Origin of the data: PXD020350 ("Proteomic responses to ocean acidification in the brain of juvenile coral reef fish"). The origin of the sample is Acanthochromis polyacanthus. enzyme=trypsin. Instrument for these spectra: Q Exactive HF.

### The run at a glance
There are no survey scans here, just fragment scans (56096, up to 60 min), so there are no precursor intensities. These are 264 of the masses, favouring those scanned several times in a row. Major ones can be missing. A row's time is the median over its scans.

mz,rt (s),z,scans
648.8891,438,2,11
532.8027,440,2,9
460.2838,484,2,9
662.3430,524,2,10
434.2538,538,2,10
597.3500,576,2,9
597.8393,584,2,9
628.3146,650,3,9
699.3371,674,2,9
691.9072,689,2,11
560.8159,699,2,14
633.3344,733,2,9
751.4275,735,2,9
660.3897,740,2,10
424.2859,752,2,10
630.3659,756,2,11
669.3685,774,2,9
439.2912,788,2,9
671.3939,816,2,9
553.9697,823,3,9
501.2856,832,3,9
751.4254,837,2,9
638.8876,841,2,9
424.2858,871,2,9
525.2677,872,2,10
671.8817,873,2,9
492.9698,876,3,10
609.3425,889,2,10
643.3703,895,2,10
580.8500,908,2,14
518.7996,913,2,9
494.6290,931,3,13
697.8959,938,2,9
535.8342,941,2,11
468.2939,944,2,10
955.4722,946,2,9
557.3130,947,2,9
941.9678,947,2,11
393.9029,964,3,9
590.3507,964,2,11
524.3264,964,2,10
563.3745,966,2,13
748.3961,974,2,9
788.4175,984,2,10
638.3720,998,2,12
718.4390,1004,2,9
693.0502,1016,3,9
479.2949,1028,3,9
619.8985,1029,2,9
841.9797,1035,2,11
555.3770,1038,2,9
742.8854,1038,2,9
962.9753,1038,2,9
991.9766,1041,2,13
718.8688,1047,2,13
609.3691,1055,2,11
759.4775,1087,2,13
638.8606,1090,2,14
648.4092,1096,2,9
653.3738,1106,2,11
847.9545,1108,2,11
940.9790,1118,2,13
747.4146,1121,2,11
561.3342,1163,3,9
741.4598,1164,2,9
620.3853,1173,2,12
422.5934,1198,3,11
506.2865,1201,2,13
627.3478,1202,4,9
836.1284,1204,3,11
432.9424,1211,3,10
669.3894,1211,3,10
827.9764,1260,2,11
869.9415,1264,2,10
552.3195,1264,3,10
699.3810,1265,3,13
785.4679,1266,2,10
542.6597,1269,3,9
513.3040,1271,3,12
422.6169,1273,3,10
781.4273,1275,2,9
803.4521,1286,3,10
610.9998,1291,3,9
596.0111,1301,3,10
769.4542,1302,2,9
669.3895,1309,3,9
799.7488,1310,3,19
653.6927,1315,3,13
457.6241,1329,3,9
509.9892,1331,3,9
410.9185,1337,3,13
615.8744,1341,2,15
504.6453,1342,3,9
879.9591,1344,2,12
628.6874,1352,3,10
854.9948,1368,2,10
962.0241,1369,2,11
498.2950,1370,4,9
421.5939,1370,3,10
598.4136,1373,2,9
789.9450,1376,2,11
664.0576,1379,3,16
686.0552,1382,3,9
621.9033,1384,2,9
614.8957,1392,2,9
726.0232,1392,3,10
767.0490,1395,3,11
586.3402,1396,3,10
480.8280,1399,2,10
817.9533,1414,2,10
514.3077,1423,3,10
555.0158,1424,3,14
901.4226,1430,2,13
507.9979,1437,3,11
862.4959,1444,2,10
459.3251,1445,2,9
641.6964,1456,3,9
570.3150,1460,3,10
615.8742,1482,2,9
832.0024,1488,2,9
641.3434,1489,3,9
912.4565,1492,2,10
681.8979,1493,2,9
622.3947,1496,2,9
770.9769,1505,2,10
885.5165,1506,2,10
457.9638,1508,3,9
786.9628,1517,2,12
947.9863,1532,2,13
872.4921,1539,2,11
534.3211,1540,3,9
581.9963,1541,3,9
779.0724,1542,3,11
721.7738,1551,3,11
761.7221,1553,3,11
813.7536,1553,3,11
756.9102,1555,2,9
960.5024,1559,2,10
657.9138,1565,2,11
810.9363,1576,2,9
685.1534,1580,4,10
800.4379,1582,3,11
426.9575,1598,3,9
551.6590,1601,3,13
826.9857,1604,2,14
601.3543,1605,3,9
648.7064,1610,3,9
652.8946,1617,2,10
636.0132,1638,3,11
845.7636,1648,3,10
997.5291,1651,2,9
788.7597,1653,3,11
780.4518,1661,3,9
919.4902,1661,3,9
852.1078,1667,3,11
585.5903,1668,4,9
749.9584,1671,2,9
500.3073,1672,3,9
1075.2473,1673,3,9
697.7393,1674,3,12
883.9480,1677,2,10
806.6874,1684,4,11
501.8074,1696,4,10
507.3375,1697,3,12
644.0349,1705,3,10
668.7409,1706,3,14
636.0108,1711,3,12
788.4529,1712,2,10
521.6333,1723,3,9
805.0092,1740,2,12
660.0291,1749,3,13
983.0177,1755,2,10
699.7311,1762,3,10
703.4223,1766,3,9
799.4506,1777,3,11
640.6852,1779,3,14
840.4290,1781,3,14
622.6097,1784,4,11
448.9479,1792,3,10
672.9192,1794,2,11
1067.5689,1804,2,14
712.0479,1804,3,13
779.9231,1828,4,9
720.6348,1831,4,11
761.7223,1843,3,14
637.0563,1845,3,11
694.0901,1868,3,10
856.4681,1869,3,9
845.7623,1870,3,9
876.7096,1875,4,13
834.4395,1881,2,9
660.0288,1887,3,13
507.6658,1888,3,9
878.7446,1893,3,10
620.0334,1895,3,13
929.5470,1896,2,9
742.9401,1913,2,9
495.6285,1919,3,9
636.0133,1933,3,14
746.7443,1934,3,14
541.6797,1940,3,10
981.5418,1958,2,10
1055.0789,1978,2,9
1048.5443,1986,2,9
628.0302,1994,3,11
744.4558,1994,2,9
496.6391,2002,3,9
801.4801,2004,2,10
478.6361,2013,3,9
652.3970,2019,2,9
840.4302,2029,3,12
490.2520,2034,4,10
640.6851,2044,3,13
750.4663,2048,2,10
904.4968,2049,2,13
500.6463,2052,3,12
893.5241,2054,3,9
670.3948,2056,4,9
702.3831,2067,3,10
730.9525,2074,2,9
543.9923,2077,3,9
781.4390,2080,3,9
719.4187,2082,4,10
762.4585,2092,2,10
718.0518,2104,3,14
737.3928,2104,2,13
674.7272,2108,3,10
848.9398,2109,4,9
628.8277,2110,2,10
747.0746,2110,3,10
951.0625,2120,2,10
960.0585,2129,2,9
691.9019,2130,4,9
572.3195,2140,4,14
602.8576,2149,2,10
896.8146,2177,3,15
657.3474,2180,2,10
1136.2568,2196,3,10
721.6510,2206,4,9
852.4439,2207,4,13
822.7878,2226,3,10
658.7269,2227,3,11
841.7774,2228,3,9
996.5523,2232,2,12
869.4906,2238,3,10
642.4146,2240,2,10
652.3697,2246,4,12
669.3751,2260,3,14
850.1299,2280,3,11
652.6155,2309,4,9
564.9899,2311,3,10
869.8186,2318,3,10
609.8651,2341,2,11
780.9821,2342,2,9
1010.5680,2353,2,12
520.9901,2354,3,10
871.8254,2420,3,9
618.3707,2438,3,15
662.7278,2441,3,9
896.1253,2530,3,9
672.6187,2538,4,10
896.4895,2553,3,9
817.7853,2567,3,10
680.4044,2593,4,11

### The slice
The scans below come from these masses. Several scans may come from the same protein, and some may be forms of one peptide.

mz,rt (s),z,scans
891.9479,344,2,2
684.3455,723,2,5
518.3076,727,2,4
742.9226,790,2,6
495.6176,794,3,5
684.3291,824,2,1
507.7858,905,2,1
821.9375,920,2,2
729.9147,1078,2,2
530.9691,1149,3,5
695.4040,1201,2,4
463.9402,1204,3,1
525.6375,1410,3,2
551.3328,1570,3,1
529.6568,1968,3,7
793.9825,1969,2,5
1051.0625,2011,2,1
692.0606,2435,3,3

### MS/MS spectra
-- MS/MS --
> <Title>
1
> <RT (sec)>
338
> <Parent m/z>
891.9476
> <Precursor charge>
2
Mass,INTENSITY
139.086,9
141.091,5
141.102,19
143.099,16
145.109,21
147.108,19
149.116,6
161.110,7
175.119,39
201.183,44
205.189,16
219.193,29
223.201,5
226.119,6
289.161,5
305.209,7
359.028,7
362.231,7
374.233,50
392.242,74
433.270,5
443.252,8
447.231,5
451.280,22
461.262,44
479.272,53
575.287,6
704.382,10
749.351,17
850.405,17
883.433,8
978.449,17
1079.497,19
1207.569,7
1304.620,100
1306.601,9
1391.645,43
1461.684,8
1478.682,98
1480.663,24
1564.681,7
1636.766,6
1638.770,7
Assignment: (+304.21)-SSPQTQTSSQSANR
Assignment confidence: 99%
From: G-rich RNA sequence binding factor 1 (A0A3Q1GEI9)
Annotated peaks: y1 = 175.12 | y2 = 289.16 | y4 = 447.23 | y5 = 575.29 | y7 = 749.35 | y8 = 850.41 | y9 = 978.45 | y10 = 1079.50 | y11 = 1207.57 | y12 = 1304.62 | y13 = 1391.65 | b1 = 392.24 | b2 = 479.27 | b4 = 704.38 | b2-H2O = 461.26 | a2 = 451.28 | p-NH3^2 = 883.43 | int(PQ) = 226.12 | tag ion = 305.21

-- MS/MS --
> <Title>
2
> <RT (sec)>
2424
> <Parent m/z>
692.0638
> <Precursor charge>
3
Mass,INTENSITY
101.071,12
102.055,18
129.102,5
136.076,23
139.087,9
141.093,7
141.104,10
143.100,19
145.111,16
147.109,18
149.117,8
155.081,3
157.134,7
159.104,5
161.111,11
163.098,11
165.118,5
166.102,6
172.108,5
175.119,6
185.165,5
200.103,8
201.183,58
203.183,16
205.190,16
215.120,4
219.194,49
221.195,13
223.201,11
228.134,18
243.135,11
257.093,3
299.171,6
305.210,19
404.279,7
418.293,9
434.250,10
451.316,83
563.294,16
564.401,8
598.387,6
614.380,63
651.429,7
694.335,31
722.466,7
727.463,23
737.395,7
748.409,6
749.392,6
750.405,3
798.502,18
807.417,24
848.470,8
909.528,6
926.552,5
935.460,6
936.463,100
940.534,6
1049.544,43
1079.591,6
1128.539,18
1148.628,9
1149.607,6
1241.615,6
Assignment: (+304.21)-EEMLEIVQAIYK(+304.21)
Assignment confidence: 99%
From: Neuron-specific calcium-binding protein hippocalcin (A0A3Q1EBE0)
Annotated peaks: y1 = 451.32 | y2 = 614.38 | y3 = 727.46 | y4 = 798.50 | y5 = 926.55 | b1 = 434.25 | b2 = 563.29 | b3 = 694.34 | b4 = 807.42 | b5 = 936.46 | b6 = 1049.54 | b7 = 1148.63 | y5-NH3 = 909.53 | int(QA-CO) = 172.11 | int(QA) = 200.10 | int(VQ) = 228.13 | int(LE) = 243.14 | int(VQA) = 299.17 | Q immonium = 101.07 | E immonium = 102.06 | Y immonium = 136.08 | tag ion = 305.21

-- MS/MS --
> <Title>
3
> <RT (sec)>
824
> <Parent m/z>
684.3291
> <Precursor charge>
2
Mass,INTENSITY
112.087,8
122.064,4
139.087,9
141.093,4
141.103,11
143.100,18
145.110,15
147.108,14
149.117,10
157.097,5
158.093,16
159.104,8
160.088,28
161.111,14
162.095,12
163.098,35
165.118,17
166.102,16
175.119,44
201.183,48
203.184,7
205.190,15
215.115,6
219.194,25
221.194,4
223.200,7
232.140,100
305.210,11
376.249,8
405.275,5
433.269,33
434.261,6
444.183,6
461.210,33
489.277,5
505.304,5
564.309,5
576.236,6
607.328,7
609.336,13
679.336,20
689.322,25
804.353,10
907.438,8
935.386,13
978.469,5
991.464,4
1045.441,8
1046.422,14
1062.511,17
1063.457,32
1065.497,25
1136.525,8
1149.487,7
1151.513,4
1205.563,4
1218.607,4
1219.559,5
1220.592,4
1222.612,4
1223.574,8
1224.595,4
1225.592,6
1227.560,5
Assignment: (+304.21)-QMDIDNDGR
Assignment confidence: 99%
From: a variant or close relative of Neuron-specific calcium-binding protein hippocalcin (A0A3Q1EBE0)
Annotated peaks: y1 = 175.12 | y2 = 232.14 | y4 = 461.21 | y5 = 576.24 | y6 = 689.32 | y7 = 804.35 | y8 = 935.39 | b1 = 433.27 | b2 = 564.31 | b3 = 679.34 | b5 = 907.44 | b7 = 1136.53 | y1-NH3 = 158.09 | y2-NH3 = 215.12 | y4-NH3 = 444.18 | a1 = 405.28 | R-NH3 immonium = 112.09 | tag ion = 305.21

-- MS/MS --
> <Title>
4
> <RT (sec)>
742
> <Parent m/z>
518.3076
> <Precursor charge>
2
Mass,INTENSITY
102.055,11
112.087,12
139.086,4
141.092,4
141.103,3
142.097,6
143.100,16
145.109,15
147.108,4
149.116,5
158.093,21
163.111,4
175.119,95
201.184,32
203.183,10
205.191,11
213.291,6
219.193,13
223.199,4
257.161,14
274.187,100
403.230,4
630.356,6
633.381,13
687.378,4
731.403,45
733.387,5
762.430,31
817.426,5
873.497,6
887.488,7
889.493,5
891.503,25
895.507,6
Assignment: (+304.21)-GTVAEVR
Assignment confidence: 25%
Other candidates: anything else (prob. 75%)
From: [histone H3]-lysine(4) N-trimethyltransferase (A0A3Q1FQG2), if the peptide is right
Annotated peaks: y1 = 175.12 | y2 = 274.19 | y3 = 403.23 | b4 = 633.38 | b5 = 762.43 | y1-NH3 = 158.09 | y2-NH3 = 257.16 | E immonium = 102.06 | R-NH3 immonium = 112.09

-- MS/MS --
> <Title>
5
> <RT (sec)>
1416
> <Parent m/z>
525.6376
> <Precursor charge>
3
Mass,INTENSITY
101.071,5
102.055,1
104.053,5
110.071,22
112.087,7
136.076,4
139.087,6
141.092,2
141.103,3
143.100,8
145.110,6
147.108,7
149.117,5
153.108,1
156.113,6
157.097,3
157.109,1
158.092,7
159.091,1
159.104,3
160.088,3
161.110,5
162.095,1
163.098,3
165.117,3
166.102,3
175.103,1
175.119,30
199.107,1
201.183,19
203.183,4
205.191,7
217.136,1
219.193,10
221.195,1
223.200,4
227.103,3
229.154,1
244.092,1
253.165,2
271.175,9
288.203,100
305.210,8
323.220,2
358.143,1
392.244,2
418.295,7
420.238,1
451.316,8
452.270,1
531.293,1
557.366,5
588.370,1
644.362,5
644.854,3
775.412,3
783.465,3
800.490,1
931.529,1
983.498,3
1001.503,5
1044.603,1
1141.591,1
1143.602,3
Assignment: (+304.21)-LRPEMLQDLR
Assignment confidence: 99%
From: Neuron-specific calcium-binding protein hippocalcin (A0A3Q1EBE0)
Annotated peaks: y1 = 175.12 | y2 = 288.20 | y4 = 531.29 | y5 = 644.36 | y6 = 775.41 | y8 = 1001.50 | b1 = 418.30 | b4 = 800.49 | b5 = 931.53 | b6 = 1044.60 | y1-H2O = 157.11 | y1-NH3 = 158.09 | y2-NH3 = 271.18 | y8-H2O = 983.50 | b2-NH3 = 557.37 | b4-NH3 = 783.47 | int(PE-CO) = 199.11 | int(PE) = 227.10 | int(QD) = 244.09 | int(PEM) = 358.14 | Q immonium = 101.07 | E immonium = 102.06 | M immonium = 104.05 | R-NH3 immonium = 112.09 | tag ion = 305.21

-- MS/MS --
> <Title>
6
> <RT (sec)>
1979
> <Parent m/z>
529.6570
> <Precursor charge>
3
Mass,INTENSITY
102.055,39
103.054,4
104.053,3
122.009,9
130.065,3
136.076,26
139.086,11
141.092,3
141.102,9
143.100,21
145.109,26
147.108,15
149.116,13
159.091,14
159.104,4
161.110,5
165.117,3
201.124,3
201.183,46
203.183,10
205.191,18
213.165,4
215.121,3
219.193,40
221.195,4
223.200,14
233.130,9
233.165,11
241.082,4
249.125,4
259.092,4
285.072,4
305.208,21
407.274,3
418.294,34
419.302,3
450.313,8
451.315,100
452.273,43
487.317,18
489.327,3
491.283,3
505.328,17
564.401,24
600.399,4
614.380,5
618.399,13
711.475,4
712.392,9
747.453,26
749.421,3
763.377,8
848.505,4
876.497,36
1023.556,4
Assignment: (+304.21)-LSLEEFIK(+304.21)
Assignment confidence: 99%
From: Neuron-specific calcium-binding protein hippocalcin (A0A3Q1EBE0)
Annotated peaks: y1 = 451.32 | y2 = 564.40 | y3 = 711.48 | b1 = 418.29 | b2 = 505.33 | b4 = 747.45 | b5 = 876.50 | b6 = 1023.56 | b2-H2O = 487.32 | b3-H2O = 600.40 | a5 = 848.51 | E immonium = 102.06

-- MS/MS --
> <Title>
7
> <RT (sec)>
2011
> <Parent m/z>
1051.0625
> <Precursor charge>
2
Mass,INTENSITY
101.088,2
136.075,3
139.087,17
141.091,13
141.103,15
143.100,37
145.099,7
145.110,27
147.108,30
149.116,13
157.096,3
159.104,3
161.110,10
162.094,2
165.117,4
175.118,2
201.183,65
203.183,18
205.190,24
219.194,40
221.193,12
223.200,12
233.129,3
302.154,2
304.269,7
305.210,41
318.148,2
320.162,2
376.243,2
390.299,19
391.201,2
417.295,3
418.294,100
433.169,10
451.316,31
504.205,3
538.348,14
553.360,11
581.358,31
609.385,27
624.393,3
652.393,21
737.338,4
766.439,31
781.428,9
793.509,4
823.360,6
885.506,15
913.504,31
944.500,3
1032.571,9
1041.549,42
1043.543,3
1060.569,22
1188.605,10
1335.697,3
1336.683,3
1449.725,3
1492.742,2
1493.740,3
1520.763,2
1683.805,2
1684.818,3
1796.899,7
Assignment: (+304.21)-IYANFFPYGDASK(+304.21)
Assignment confidence: 99%
From: Neuron-specific calcium-binding protein hippocalcin (A0A3Q1EBE0)
Annotated peaks: y1 = 451.32 | y2 = 538.35 | y3 = 609.39 | y5 = 781.43 | y6 = 944.50 | y7 = 1041.55 | y8 = 1188.61 | y9 = 1335.70 | y10 = 1449.73 | y11 = 1520.76 | y12 = 1683.81 | b1 = 418.29 | b2 = 581.36 | b3 = 652.39 | b4 = 766.44 | b5 = 913.50 | b6 = 1060.57 | b10 = 1492.74 | b6-NH3 = 1043.54 | a1 = 390.30 | a2 = 553.36 | a3 = 624.39 | a5 = 885.51 | a6 = 1032.57 | int(PYGD) = 433.17 | int(PYGDA) = 504.21 | Y immonium = 136.08 | tag ion = 305.21 | b10+i = 1493.74 | y12+i = 1684.82

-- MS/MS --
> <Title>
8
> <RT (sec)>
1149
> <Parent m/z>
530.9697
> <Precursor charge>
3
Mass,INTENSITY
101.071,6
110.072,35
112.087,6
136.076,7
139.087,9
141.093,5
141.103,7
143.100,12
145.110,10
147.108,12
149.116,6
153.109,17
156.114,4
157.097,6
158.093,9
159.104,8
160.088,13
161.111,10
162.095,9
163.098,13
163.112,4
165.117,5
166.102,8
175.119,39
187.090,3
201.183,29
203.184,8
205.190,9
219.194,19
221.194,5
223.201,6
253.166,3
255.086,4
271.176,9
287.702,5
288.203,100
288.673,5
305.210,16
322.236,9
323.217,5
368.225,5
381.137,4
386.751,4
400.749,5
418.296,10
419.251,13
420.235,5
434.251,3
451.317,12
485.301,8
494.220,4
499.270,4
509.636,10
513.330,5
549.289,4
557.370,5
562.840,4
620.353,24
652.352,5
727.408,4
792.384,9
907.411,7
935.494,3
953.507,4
Against scan 5, the neutral mass is about 16.00 Da heavier. The peaks in common include scan 5's b1, y1 and y2.
Assignment: (+304.21)-LRPEM(+15.99)LQDLR
Assignment confidence: 99%
From: Neuron-specific calcium-binding protein hippocalcin (A0A3Q1EBE0)
Annotated peaks: y1 = 175.12 | y2 = 288.20 | b1 = 418.30 | b2^2 = 287.70 | b4^2 = 400.75 | b8^2 = 652.35 | y1-NH3 = 158.09 | y2-NH3 = 271.18 | y6-CH4SO = 727.41 | y8-CH4SO = 953.51 | b2-NH3 = 557.37 | p-CH4SO^3 = 509.64 | Q immonium = 101.07 | R-NH3 immonium = 112.09 | tag ion = 305.21

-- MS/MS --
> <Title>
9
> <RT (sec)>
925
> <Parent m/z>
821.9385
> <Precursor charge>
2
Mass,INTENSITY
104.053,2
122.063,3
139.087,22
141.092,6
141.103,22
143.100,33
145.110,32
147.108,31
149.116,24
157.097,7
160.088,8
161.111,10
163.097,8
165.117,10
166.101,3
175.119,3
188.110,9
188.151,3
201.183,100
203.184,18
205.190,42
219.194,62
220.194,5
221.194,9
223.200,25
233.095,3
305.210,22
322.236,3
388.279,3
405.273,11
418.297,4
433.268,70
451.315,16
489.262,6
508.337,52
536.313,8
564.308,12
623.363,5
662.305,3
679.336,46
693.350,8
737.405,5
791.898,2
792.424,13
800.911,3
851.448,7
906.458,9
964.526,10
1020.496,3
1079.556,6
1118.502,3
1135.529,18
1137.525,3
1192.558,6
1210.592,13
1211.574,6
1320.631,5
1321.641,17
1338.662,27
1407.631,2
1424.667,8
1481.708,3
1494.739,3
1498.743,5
Assignment: (+304.21)-QMDLNNDGK(+304.21)
Assignment confidence: 99%
From: Neuron-specific calcium-binding protein hippocalcin (A0A3Q1EBE0)
Annotated peaks: y1 = 451.32 | y2 = 508.34 | y3 = 623.36 | y4 = 737.41 | y5 = 851.45 | y6 = 964.53 | y7 = 1079.56 | y8 = 1210.59 | b1 = 433.27 | b2 = 564.31 | b3 = 679.34 | b4 = 792.42 | b5 = 906.46 | b6 = 1020.50 | b7 = 1135.53 | b8 = 1192.56 | b3-NH3 = 662.31 | b7-NH3 = 1118.50 | a1 = 405.27 | a2 = 536.31 | M immonium = 104.05 | tag ion = 305.21

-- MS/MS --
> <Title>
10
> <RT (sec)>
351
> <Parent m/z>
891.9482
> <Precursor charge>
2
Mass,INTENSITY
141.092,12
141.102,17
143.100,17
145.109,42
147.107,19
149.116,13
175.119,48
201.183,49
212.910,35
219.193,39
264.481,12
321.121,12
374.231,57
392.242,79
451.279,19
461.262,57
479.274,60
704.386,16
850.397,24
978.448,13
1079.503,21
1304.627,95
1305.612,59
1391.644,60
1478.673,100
Same precursor as scan 1 and at about the same time. Shared peaks include scan 1's b2, b4, y1, y8, y9, y10, y12 and y13.
Assignment: (+304.21)-SSPQTQTSSQSANR
Assignment confidence: 90%
From: G-rich RNA sequence binding factor 1 (A0A3Q1GEI9)
Annotated peaks: y1 = 175.12 | y8 = 850.40 | y9 = 978.45 | y10 = 1079.50 | y12 = 1304.63 | y13 = 1391.64 | b1 = 392.24 | b2 = 479.27 | b4 = 704.39 | b2-H2O = 461.26 | a2 = 451.28

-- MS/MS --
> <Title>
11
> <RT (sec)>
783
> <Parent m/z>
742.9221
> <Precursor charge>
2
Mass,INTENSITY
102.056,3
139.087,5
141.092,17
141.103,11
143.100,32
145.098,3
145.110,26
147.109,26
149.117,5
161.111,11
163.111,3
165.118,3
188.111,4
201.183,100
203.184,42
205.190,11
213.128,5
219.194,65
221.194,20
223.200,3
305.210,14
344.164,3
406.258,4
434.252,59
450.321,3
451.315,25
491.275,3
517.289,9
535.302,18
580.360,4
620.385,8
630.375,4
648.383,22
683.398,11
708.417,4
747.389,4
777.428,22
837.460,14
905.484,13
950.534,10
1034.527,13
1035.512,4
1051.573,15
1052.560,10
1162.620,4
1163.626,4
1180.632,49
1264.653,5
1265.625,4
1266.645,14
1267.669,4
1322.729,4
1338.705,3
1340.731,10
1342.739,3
Assignment: (+304.21)-ETIEQEK(+304.21)
Assignment confidence: 50%
Other candidates: (+304.21)-ETLEQEK(+304.21) (prob. 50%)
From: Thymosin beta (A0A3Q1FE87)
Annotated peaks (first sequence): y1 = 451.32 | y2 = 580.36 | y3 = 708.42 | y4 = 837.46 | y5 = 950.53 | y6 = 1051.57 | b1 = 434.25 | b2 = 535.30 | b3 = 648.38 | b4 = 777.43 | b5 = 905.48 | b6 = 1034.53 | b2-H2O = 517.29 | b3-H2O = 630.38 | a1 = 406.26 | a3 = 620.39 | E immonium = 102.06 | tag ion = 305.21

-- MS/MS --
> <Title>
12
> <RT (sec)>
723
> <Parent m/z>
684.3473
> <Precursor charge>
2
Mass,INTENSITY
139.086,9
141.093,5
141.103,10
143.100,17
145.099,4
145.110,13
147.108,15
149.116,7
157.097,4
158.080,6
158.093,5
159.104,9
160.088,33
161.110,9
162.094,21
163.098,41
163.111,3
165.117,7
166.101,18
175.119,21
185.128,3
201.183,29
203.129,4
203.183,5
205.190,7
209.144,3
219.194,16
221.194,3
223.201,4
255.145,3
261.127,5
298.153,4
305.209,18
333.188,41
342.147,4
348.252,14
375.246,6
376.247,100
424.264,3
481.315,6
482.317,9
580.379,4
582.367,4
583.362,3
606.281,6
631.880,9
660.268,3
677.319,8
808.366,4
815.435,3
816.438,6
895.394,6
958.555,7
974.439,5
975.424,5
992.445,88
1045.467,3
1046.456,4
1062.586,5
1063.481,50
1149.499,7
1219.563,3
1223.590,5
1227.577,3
Assignment: unknown

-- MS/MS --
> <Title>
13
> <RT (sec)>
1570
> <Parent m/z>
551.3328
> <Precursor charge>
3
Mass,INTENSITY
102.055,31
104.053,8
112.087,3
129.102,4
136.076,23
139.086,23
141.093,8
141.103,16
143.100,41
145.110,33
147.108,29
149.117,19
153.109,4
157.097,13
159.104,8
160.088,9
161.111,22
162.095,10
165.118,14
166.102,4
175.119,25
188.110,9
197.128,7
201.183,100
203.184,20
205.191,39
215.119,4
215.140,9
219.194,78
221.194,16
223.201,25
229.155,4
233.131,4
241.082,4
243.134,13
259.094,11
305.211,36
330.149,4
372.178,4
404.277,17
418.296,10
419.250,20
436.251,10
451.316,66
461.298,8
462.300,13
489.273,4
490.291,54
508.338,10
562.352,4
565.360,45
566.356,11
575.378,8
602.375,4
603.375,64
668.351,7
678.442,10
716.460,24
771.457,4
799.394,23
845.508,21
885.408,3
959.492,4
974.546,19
Assignment: (+304.21)-NALLEEINK(+304.21)
Assignment confidence: 99%
From: Guanylate kinase (A0A3Q1GFU9)
Annotated peaks: y1 = 451.32 | y2 = 565.36 | y3 = 678.44 | b1 = 419.25 | b2 = 490.29 | b3 = 603.38 | b4 = 716.46 | b5 = 845.51 | b6 = 974.55 | a2 = 462.30 | a3 = 575.38 | int(LEE) = 372.18 | E immonium = 102.06 | tag ion = 305.21

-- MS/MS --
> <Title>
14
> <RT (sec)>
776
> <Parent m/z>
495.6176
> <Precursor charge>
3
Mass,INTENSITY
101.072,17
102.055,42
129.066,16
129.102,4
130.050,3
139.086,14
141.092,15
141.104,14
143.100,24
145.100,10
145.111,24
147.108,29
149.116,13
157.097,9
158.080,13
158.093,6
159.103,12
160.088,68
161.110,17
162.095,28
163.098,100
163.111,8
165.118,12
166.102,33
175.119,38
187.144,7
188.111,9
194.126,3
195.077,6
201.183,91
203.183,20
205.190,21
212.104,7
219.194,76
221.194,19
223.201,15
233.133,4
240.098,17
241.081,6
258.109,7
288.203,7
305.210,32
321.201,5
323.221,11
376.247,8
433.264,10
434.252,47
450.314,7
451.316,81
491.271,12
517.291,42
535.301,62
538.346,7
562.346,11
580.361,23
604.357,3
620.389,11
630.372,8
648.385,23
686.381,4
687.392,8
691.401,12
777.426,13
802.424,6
Assignment: (+304.21)-ETIEQEK(+304.21)
Assignment confidence: 50%
Other candidates: (+304.21)-ETLEQEK(+304.21) (prob. 50%)
From: Thymosin beta (A0A3Q1FE87)
Annotated peaks (first sequence): y1 = 451.32 | y2 = 580.36 | b1 = 434.25 | b2 = 535.30 | b3 = 648.39 | b4 = 777.43 | y2-H2O = 562.35 | b2-H2O = 517.29 | b3-H2O = 630.37 | a3 = 620.39 | Q immonium = 101.07 | E immonium = 102.06 | tag ion = 305.21

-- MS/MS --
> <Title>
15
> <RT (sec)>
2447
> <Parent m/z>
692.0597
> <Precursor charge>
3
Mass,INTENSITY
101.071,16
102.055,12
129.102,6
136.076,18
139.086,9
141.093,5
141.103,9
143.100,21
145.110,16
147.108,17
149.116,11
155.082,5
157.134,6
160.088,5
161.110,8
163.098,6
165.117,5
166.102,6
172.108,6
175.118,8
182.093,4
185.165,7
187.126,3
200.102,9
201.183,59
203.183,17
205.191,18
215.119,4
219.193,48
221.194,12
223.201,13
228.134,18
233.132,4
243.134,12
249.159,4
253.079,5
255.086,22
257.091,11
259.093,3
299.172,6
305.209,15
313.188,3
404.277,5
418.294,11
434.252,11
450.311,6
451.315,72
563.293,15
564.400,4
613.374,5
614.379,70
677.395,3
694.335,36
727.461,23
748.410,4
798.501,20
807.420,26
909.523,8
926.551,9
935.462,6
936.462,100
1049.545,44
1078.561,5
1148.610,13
The same precursor as scan 2 and at about the same time. Recurring here: that scan's b5, b6, b7, y1, y2, y3, y4 and y5.
Assignment: (+304.21)-EEMLEIVQAIYK(+304.21)
Assignment confidence: 99%
From: Neuron-specific calcium-binding protein hippocalcin (A0A3Q1EBE0)
Annotated peaks: y1 = 451.32 | y2 = 614.38 | y3 = 727.46 | y4 = 798.50 | y5 = 926.55 | b1 = 434.25 | b2 = 563.29 | b3 = 694.34 | b4 = 807.42 | b5 = 936.46 | b6 = 1049.55 | b7 = 1148.61 | y5-NH3 = 909.52 | int(QA-CO) = 172.11 | int(QA) = 200.10 | int(VQ) = 228.13 | int(LE) = 243.13 | int(VQA) = 299.17 | int(QAI) = 313.19 | Q immonium = 101.07 | E immonium = 102.06 | Y immonium = 136.08 | tag ion = 305.21

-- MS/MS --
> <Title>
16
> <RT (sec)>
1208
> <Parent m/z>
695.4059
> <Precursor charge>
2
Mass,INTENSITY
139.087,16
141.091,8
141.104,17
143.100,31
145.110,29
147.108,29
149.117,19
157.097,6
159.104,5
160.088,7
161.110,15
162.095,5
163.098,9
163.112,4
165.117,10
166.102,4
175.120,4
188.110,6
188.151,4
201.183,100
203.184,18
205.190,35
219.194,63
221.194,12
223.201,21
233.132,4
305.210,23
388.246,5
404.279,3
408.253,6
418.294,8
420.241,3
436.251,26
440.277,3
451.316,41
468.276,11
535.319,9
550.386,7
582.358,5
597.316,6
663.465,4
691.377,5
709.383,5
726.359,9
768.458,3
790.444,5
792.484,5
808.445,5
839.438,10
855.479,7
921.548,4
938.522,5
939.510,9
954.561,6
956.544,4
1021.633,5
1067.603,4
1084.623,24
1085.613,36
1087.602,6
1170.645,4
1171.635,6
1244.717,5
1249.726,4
Assignment: (+304.21)-MVSSVMK(+304.21)
Assignment confidence: 99%
From: Neuron-specific calcium-binding protein hippocalcin (A0A3Q1EBE0)
Annotated peaks: y1 = 451.32 | y2 = 582.36 | y4 = 768.46 | y5 = 855.48 | y6 = 954.56 | b1 = 436.25 | b2 = 535.32 | b4 = 709.38 | b5 = 808.45 | b4-H2O = 691.38 | b5-H2O = 790.44 | a1 = 408.25 | tag ion = 305.21

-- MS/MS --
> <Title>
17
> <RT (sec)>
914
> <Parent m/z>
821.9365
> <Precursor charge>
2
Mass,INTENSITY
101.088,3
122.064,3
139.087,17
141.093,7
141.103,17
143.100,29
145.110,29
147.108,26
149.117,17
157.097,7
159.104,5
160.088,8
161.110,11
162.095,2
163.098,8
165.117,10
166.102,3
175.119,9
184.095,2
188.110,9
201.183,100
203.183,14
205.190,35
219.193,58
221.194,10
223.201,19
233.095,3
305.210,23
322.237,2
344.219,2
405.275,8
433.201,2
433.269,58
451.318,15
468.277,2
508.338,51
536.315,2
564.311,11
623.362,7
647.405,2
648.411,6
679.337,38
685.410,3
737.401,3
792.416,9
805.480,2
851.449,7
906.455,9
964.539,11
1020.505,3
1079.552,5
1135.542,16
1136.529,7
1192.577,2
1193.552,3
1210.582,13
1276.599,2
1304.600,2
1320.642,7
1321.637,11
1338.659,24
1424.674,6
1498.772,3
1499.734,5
The same precursor as scan 9 and at about the same time. Recurring here: that scan's y1, y2, y3, y4, y5, y6, y7 and y8.
Assignment: (+304.21)-QMDLNNDGK(+304.21)
Assignment confidence: 99%
From: Neuron-specific calcium-binding protein hippocalcin (A0A3Q1EBE0)
Annotated peaks: y1 = 451.32 | y2 = 508.34 | y3 = 623.36 | y4 = 737.40 | y5 = 851.45 | y6 = 964.54 | y7 = 1079.55 | y8 = 1210.58 | b1 = 433.27 | b2 = 564.31 | b3 = 679.34 | b4 = 792.42 | b5 = 906.46 | b6 = 1020.51 | b7 = 1135.54 | b8 = 1192.58 | a1 = 405.28 | a2 = 536.32 | tag ion = 305.21

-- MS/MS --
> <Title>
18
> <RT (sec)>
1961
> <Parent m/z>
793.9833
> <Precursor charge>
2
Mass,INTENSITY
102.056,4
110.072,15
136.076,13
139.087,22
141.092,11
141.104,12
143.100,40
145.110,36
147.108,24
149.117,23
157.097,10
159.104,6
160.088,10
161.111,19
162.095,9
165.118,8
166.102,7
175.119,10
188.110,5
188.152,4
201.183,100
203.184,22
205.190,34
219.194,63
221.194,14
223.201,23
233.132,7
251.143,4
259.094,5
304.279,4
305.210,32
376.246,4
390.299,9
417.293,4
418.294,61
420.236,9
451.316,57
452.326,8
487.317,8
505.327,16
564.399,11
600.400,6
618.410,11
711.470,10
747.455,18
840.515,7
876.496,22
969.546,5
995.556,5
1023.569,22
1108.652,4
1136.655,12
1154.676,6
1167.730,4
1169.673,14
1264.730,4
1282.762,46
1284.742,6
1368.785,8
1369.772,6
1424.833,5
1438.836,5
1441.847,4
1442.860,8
The same neutral mass as scan 6, at another charge and at about the same time. The peaks in common include that scan's b1, b2, b4, b5, b6, y1, y2 and y3.
Assignment: (+304.21)-LSLEEFIK(+304.21)
Assignment confidence: 99%
From: Neuron-specific calcium-binding protein hippocalcin (A0A3Q1EBE0)
Annotated peaks: y1 = 451.32 | y2 = 564.40 | y3 = 711.47 | y4 = 840.52 | y5 = 969.55 | y7 = 1169.67 | b1 = 418.29 | b2 = 505.33 | b3 = 618.41 | b4 = 747.46 | b5 = 876.50 | b6 = 1023.57 | b7 = 1136.66 | b2-H2O = 487.32 | b3-H2O = 600.40 | a1 = 390.30 | a7 = 1108.65 | E immonium = 102.06 | tag ion = 305.21

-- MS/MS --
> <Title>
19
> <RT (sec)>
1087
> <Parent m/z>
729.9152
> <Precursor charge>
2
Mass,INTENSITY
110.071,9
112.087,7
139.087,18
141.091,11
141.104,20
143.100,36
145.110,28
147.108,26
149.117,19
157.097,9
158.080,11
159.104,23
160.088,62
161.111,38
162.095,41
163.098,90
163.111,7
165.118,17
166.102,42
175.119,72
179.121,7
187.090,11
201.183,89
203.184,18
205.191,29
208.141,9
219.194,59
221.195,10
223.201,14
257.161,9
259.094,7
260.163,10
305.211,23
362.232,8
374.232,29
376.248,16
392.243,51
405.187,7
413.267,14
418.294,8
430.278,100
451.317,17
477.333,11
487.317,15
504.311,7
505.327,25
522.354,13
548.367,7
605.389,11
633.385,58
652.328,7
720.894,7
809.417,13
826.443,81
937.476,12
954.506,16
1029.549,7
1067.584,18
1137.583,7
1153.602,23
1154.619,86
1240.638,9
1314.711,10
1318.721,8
Assignment: (+304.21)-SIQPPSDGVVR
Assignment confidence: 99%
From: G-rich RNA sequence binding factor 1 (A0A3Q1GEI9)
Annotated peaks: y1 = 175.12 | y4 = 430.28 | y8 = 826.44 | y9 = 954.51 | y10 = 1067.58 | b1 = 392.24 | b2 = 505.33 | b3 = 633.39 | b7 = 1029.55 | y2-NH3 = 257.16 | y8-NH3 = 809.42 | y9-NH3 = 937.48 | b2-H2O = 487.32 | a2 = 477.33 | a3 = 605.39 | R-NH3 immonium = 112.09 | tag ion = 305.21

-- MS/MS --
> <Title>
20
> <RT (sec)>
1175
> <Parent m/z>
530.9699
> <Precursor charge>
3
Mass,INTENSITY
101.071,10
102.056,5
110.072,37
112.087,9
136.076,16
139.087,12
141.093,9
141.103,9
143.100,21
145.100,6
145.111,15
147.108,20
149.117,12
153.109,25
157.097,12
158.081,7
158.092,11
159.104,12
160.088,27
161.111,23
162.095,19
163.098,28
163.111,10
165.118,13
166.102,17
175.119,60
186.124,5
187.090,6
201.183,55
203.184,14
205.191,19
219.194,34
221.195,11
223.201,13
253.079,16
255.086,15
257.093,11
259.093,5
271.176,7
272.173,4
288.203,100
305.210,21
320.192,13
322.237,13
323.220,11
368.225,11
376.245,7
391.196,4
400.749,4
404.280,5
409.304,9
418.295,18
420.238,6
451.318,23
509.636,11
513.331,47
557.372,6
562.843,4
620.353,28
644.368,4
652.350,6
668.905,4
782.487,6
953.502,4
Same precursor as scan 8 and at about the same time. The peaks in common include that scan's b1, b4^2, b8^2, y1 and y2.
Assignment: (+304.21)-LRPEM(+15.99)LQDLR
Assignment confidence: 99%
From: Neuron-specific calcium-binding protein hippocalcin (A0A3Q1EBE0)
Annotated peaks: y1 = 175.12 | y2 = 288.20 | y5 = 644.37 | b1 = 418.30 | b4^2 = 400.75 | b8^2 = 652.35 | y1-NH3 = 158.09 | y2-NH3 = 271.18 | y8-CH4SO = 953.50 | b2-NH3 = 557.37 | b4-H2O = 782.49 | p-CH4SO^3 = 509.64 | Q immonium = 101.07 | E immonium = 102.06 | R-NH3 immonium = 112.09 | tag ion = 305.21

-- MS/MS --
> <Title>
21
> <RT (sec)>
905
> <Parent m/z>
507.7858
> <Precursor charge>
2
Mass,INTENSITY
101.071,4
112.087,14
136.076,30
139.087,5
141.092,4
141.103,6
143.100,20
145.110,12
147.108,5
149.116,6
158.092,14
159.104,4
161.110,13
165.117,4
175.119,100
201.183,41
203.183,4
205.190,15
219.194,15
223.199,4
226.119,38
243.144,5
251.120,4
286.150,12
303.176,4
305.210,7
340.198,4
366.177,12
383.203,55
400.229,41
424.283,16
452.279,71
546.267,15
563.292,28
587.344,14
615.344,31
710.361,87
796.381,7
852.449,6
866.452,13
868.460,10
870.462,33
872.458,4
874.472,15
Assignment: not identified

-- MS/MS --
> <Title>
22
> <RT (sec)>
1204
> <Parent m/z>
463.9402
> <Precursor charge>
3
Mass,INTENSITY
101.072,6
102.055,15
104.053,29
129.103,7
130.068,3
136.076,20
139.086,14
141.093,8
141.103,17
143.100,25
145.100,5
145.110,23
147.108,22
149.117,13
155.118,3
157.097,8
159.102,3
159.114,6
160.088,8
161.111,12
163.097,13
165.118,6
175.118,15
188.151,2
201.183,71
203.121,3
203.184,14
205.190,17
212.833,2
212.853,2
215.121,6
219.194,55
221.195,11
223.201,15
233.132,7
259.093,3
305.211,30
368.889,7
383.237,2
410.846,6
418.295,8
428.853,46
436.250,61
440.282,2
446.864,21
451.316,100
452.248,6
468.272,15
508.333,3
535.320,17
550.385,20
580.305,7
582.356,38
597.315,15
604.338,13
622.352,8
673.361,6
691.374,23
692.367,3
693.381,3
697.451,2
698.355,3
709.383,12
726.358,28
The same neutral mass as scan 16, in a different charge state and at about the same time. Recurring here: scan 16's b1, b2, b4, y1 and y2.
Assignment: (+304.21)-MVSSVMK(+304.21)
Assignment confidence: 99%
From: Neuron-specific calcium-binding protein hippocalcin (A0A3Q1EBE0)
Annotated peaks: y1 = 451.32 | y2 = 582.36 | b1 = 436.25 | b2 = 535.32 | b3 = 622.35 | b4 = 709.38 | b3-H2O = 604.34 | b4-H2O = 691.37 | M immonium = 104.05 | tag ion = 305.21

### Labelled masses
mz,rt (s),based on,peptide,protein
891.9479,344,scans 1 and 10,(+304.21)-SSPQTQTSSQSANR,G-rich RNA sequence binding factor 1 (A0A3Q1GEI9)
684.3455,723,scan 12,no label,-
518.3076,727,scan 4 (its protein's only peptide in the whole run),(+304.21)-GTVAEVR (only a guess),"[histone H3]-lysine(4) N-trimethyltransferase (A0A3Q1FQG2), if the peptide is right (rests on one peptide)"
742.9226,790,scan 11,(+304.21)-ETIEQEK(+304.21) (I or L uncertain),Thymosin beta (A0A3Q1FE87)
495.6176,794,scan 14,(+304.21)-ETIEQEK(+304.21) (I or L uncertain),Thymosin beta (A0A3Q1FE87)
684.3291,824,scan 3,(+304.21)-QMDIDNDGR,a variant or close relative of Neuron-specific calcium-binding protein hippocalcin (A0A3Q1EBE0)
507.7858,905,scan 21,no label,-
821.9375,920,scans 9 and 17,(+304.21)-QMDLNNDGK(+304.21),Neuron-specific calcium-binding protein hippocalcin (A0A3Q1EBE0)
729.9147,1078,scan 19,(+304.21)-SIQPPSDGVVR,G-rich RNA sequence binding factor 1 (A0A3Q1GEI9)
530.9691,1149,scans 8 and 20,(+304.21)-LRPEM(+15.99)LQDLR,Neuron-specific calcium-binding protein hippocalcin (A0A3Q1EBE0)
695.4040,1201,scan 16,(+304.21)-MVSSVMK(+304.21),Neuron-specific calcium-binding protein hippocalcin (A0A3Q1EBE0)
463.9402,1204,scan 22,(+304.21)-MVSSVMK(+304.21),Neuron-specific calcium-binding protein hippocalcin (A0A3Q1EBE0)
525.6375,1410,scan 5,(+304.21)-LRPEMLQDLR,Neuron-specific calcium-binding protein hippocalcin (A0A3Q1EBE0)
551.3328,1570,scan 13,(+304.21)-NALLEEINK(+304.21),Guanylate kinase (A0A3Q1GFU9)
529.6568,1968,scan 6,(+304.21)-LSLEEFIK(+304.21),Neuron-specific calcium-binding protein hippocalcin (A0A3Q1EBE0)
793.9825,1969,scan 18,(+304.21)-LSLEEFIK(+304.21),Neuron-specific calcium-binding protein hippocalcin (A0A3Q1EBE0)
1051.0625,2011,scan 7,(+304.21)-IYANFFPYGDASK(+304.21),Neuron-specific calcium-binding protein hippocalcin (A0A3Q1EBE0)
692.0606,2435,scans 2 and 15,(+304.21)-EEMLEIVQAIYK(+304.21),Neuron-specific calcium-binding protein hippocalcin (A0A3Q1EBE0)

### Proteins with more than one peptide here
- Scans 1, 10 and 19: 2 peptides of G-rich RNA sequence binding factor 1 (A0A3Q1GEI9). These scans cover residues 188-198 and 283-296 of its 397 residues.
- Scans 2, 3, 5, 6, 7, 8, 9, 15, 16, 17, 18, 20 and 22: 7 peptides of Neuron-specific calcium-binding protein hippocalcin (A0A3Q1EBE0) or of its close relatives.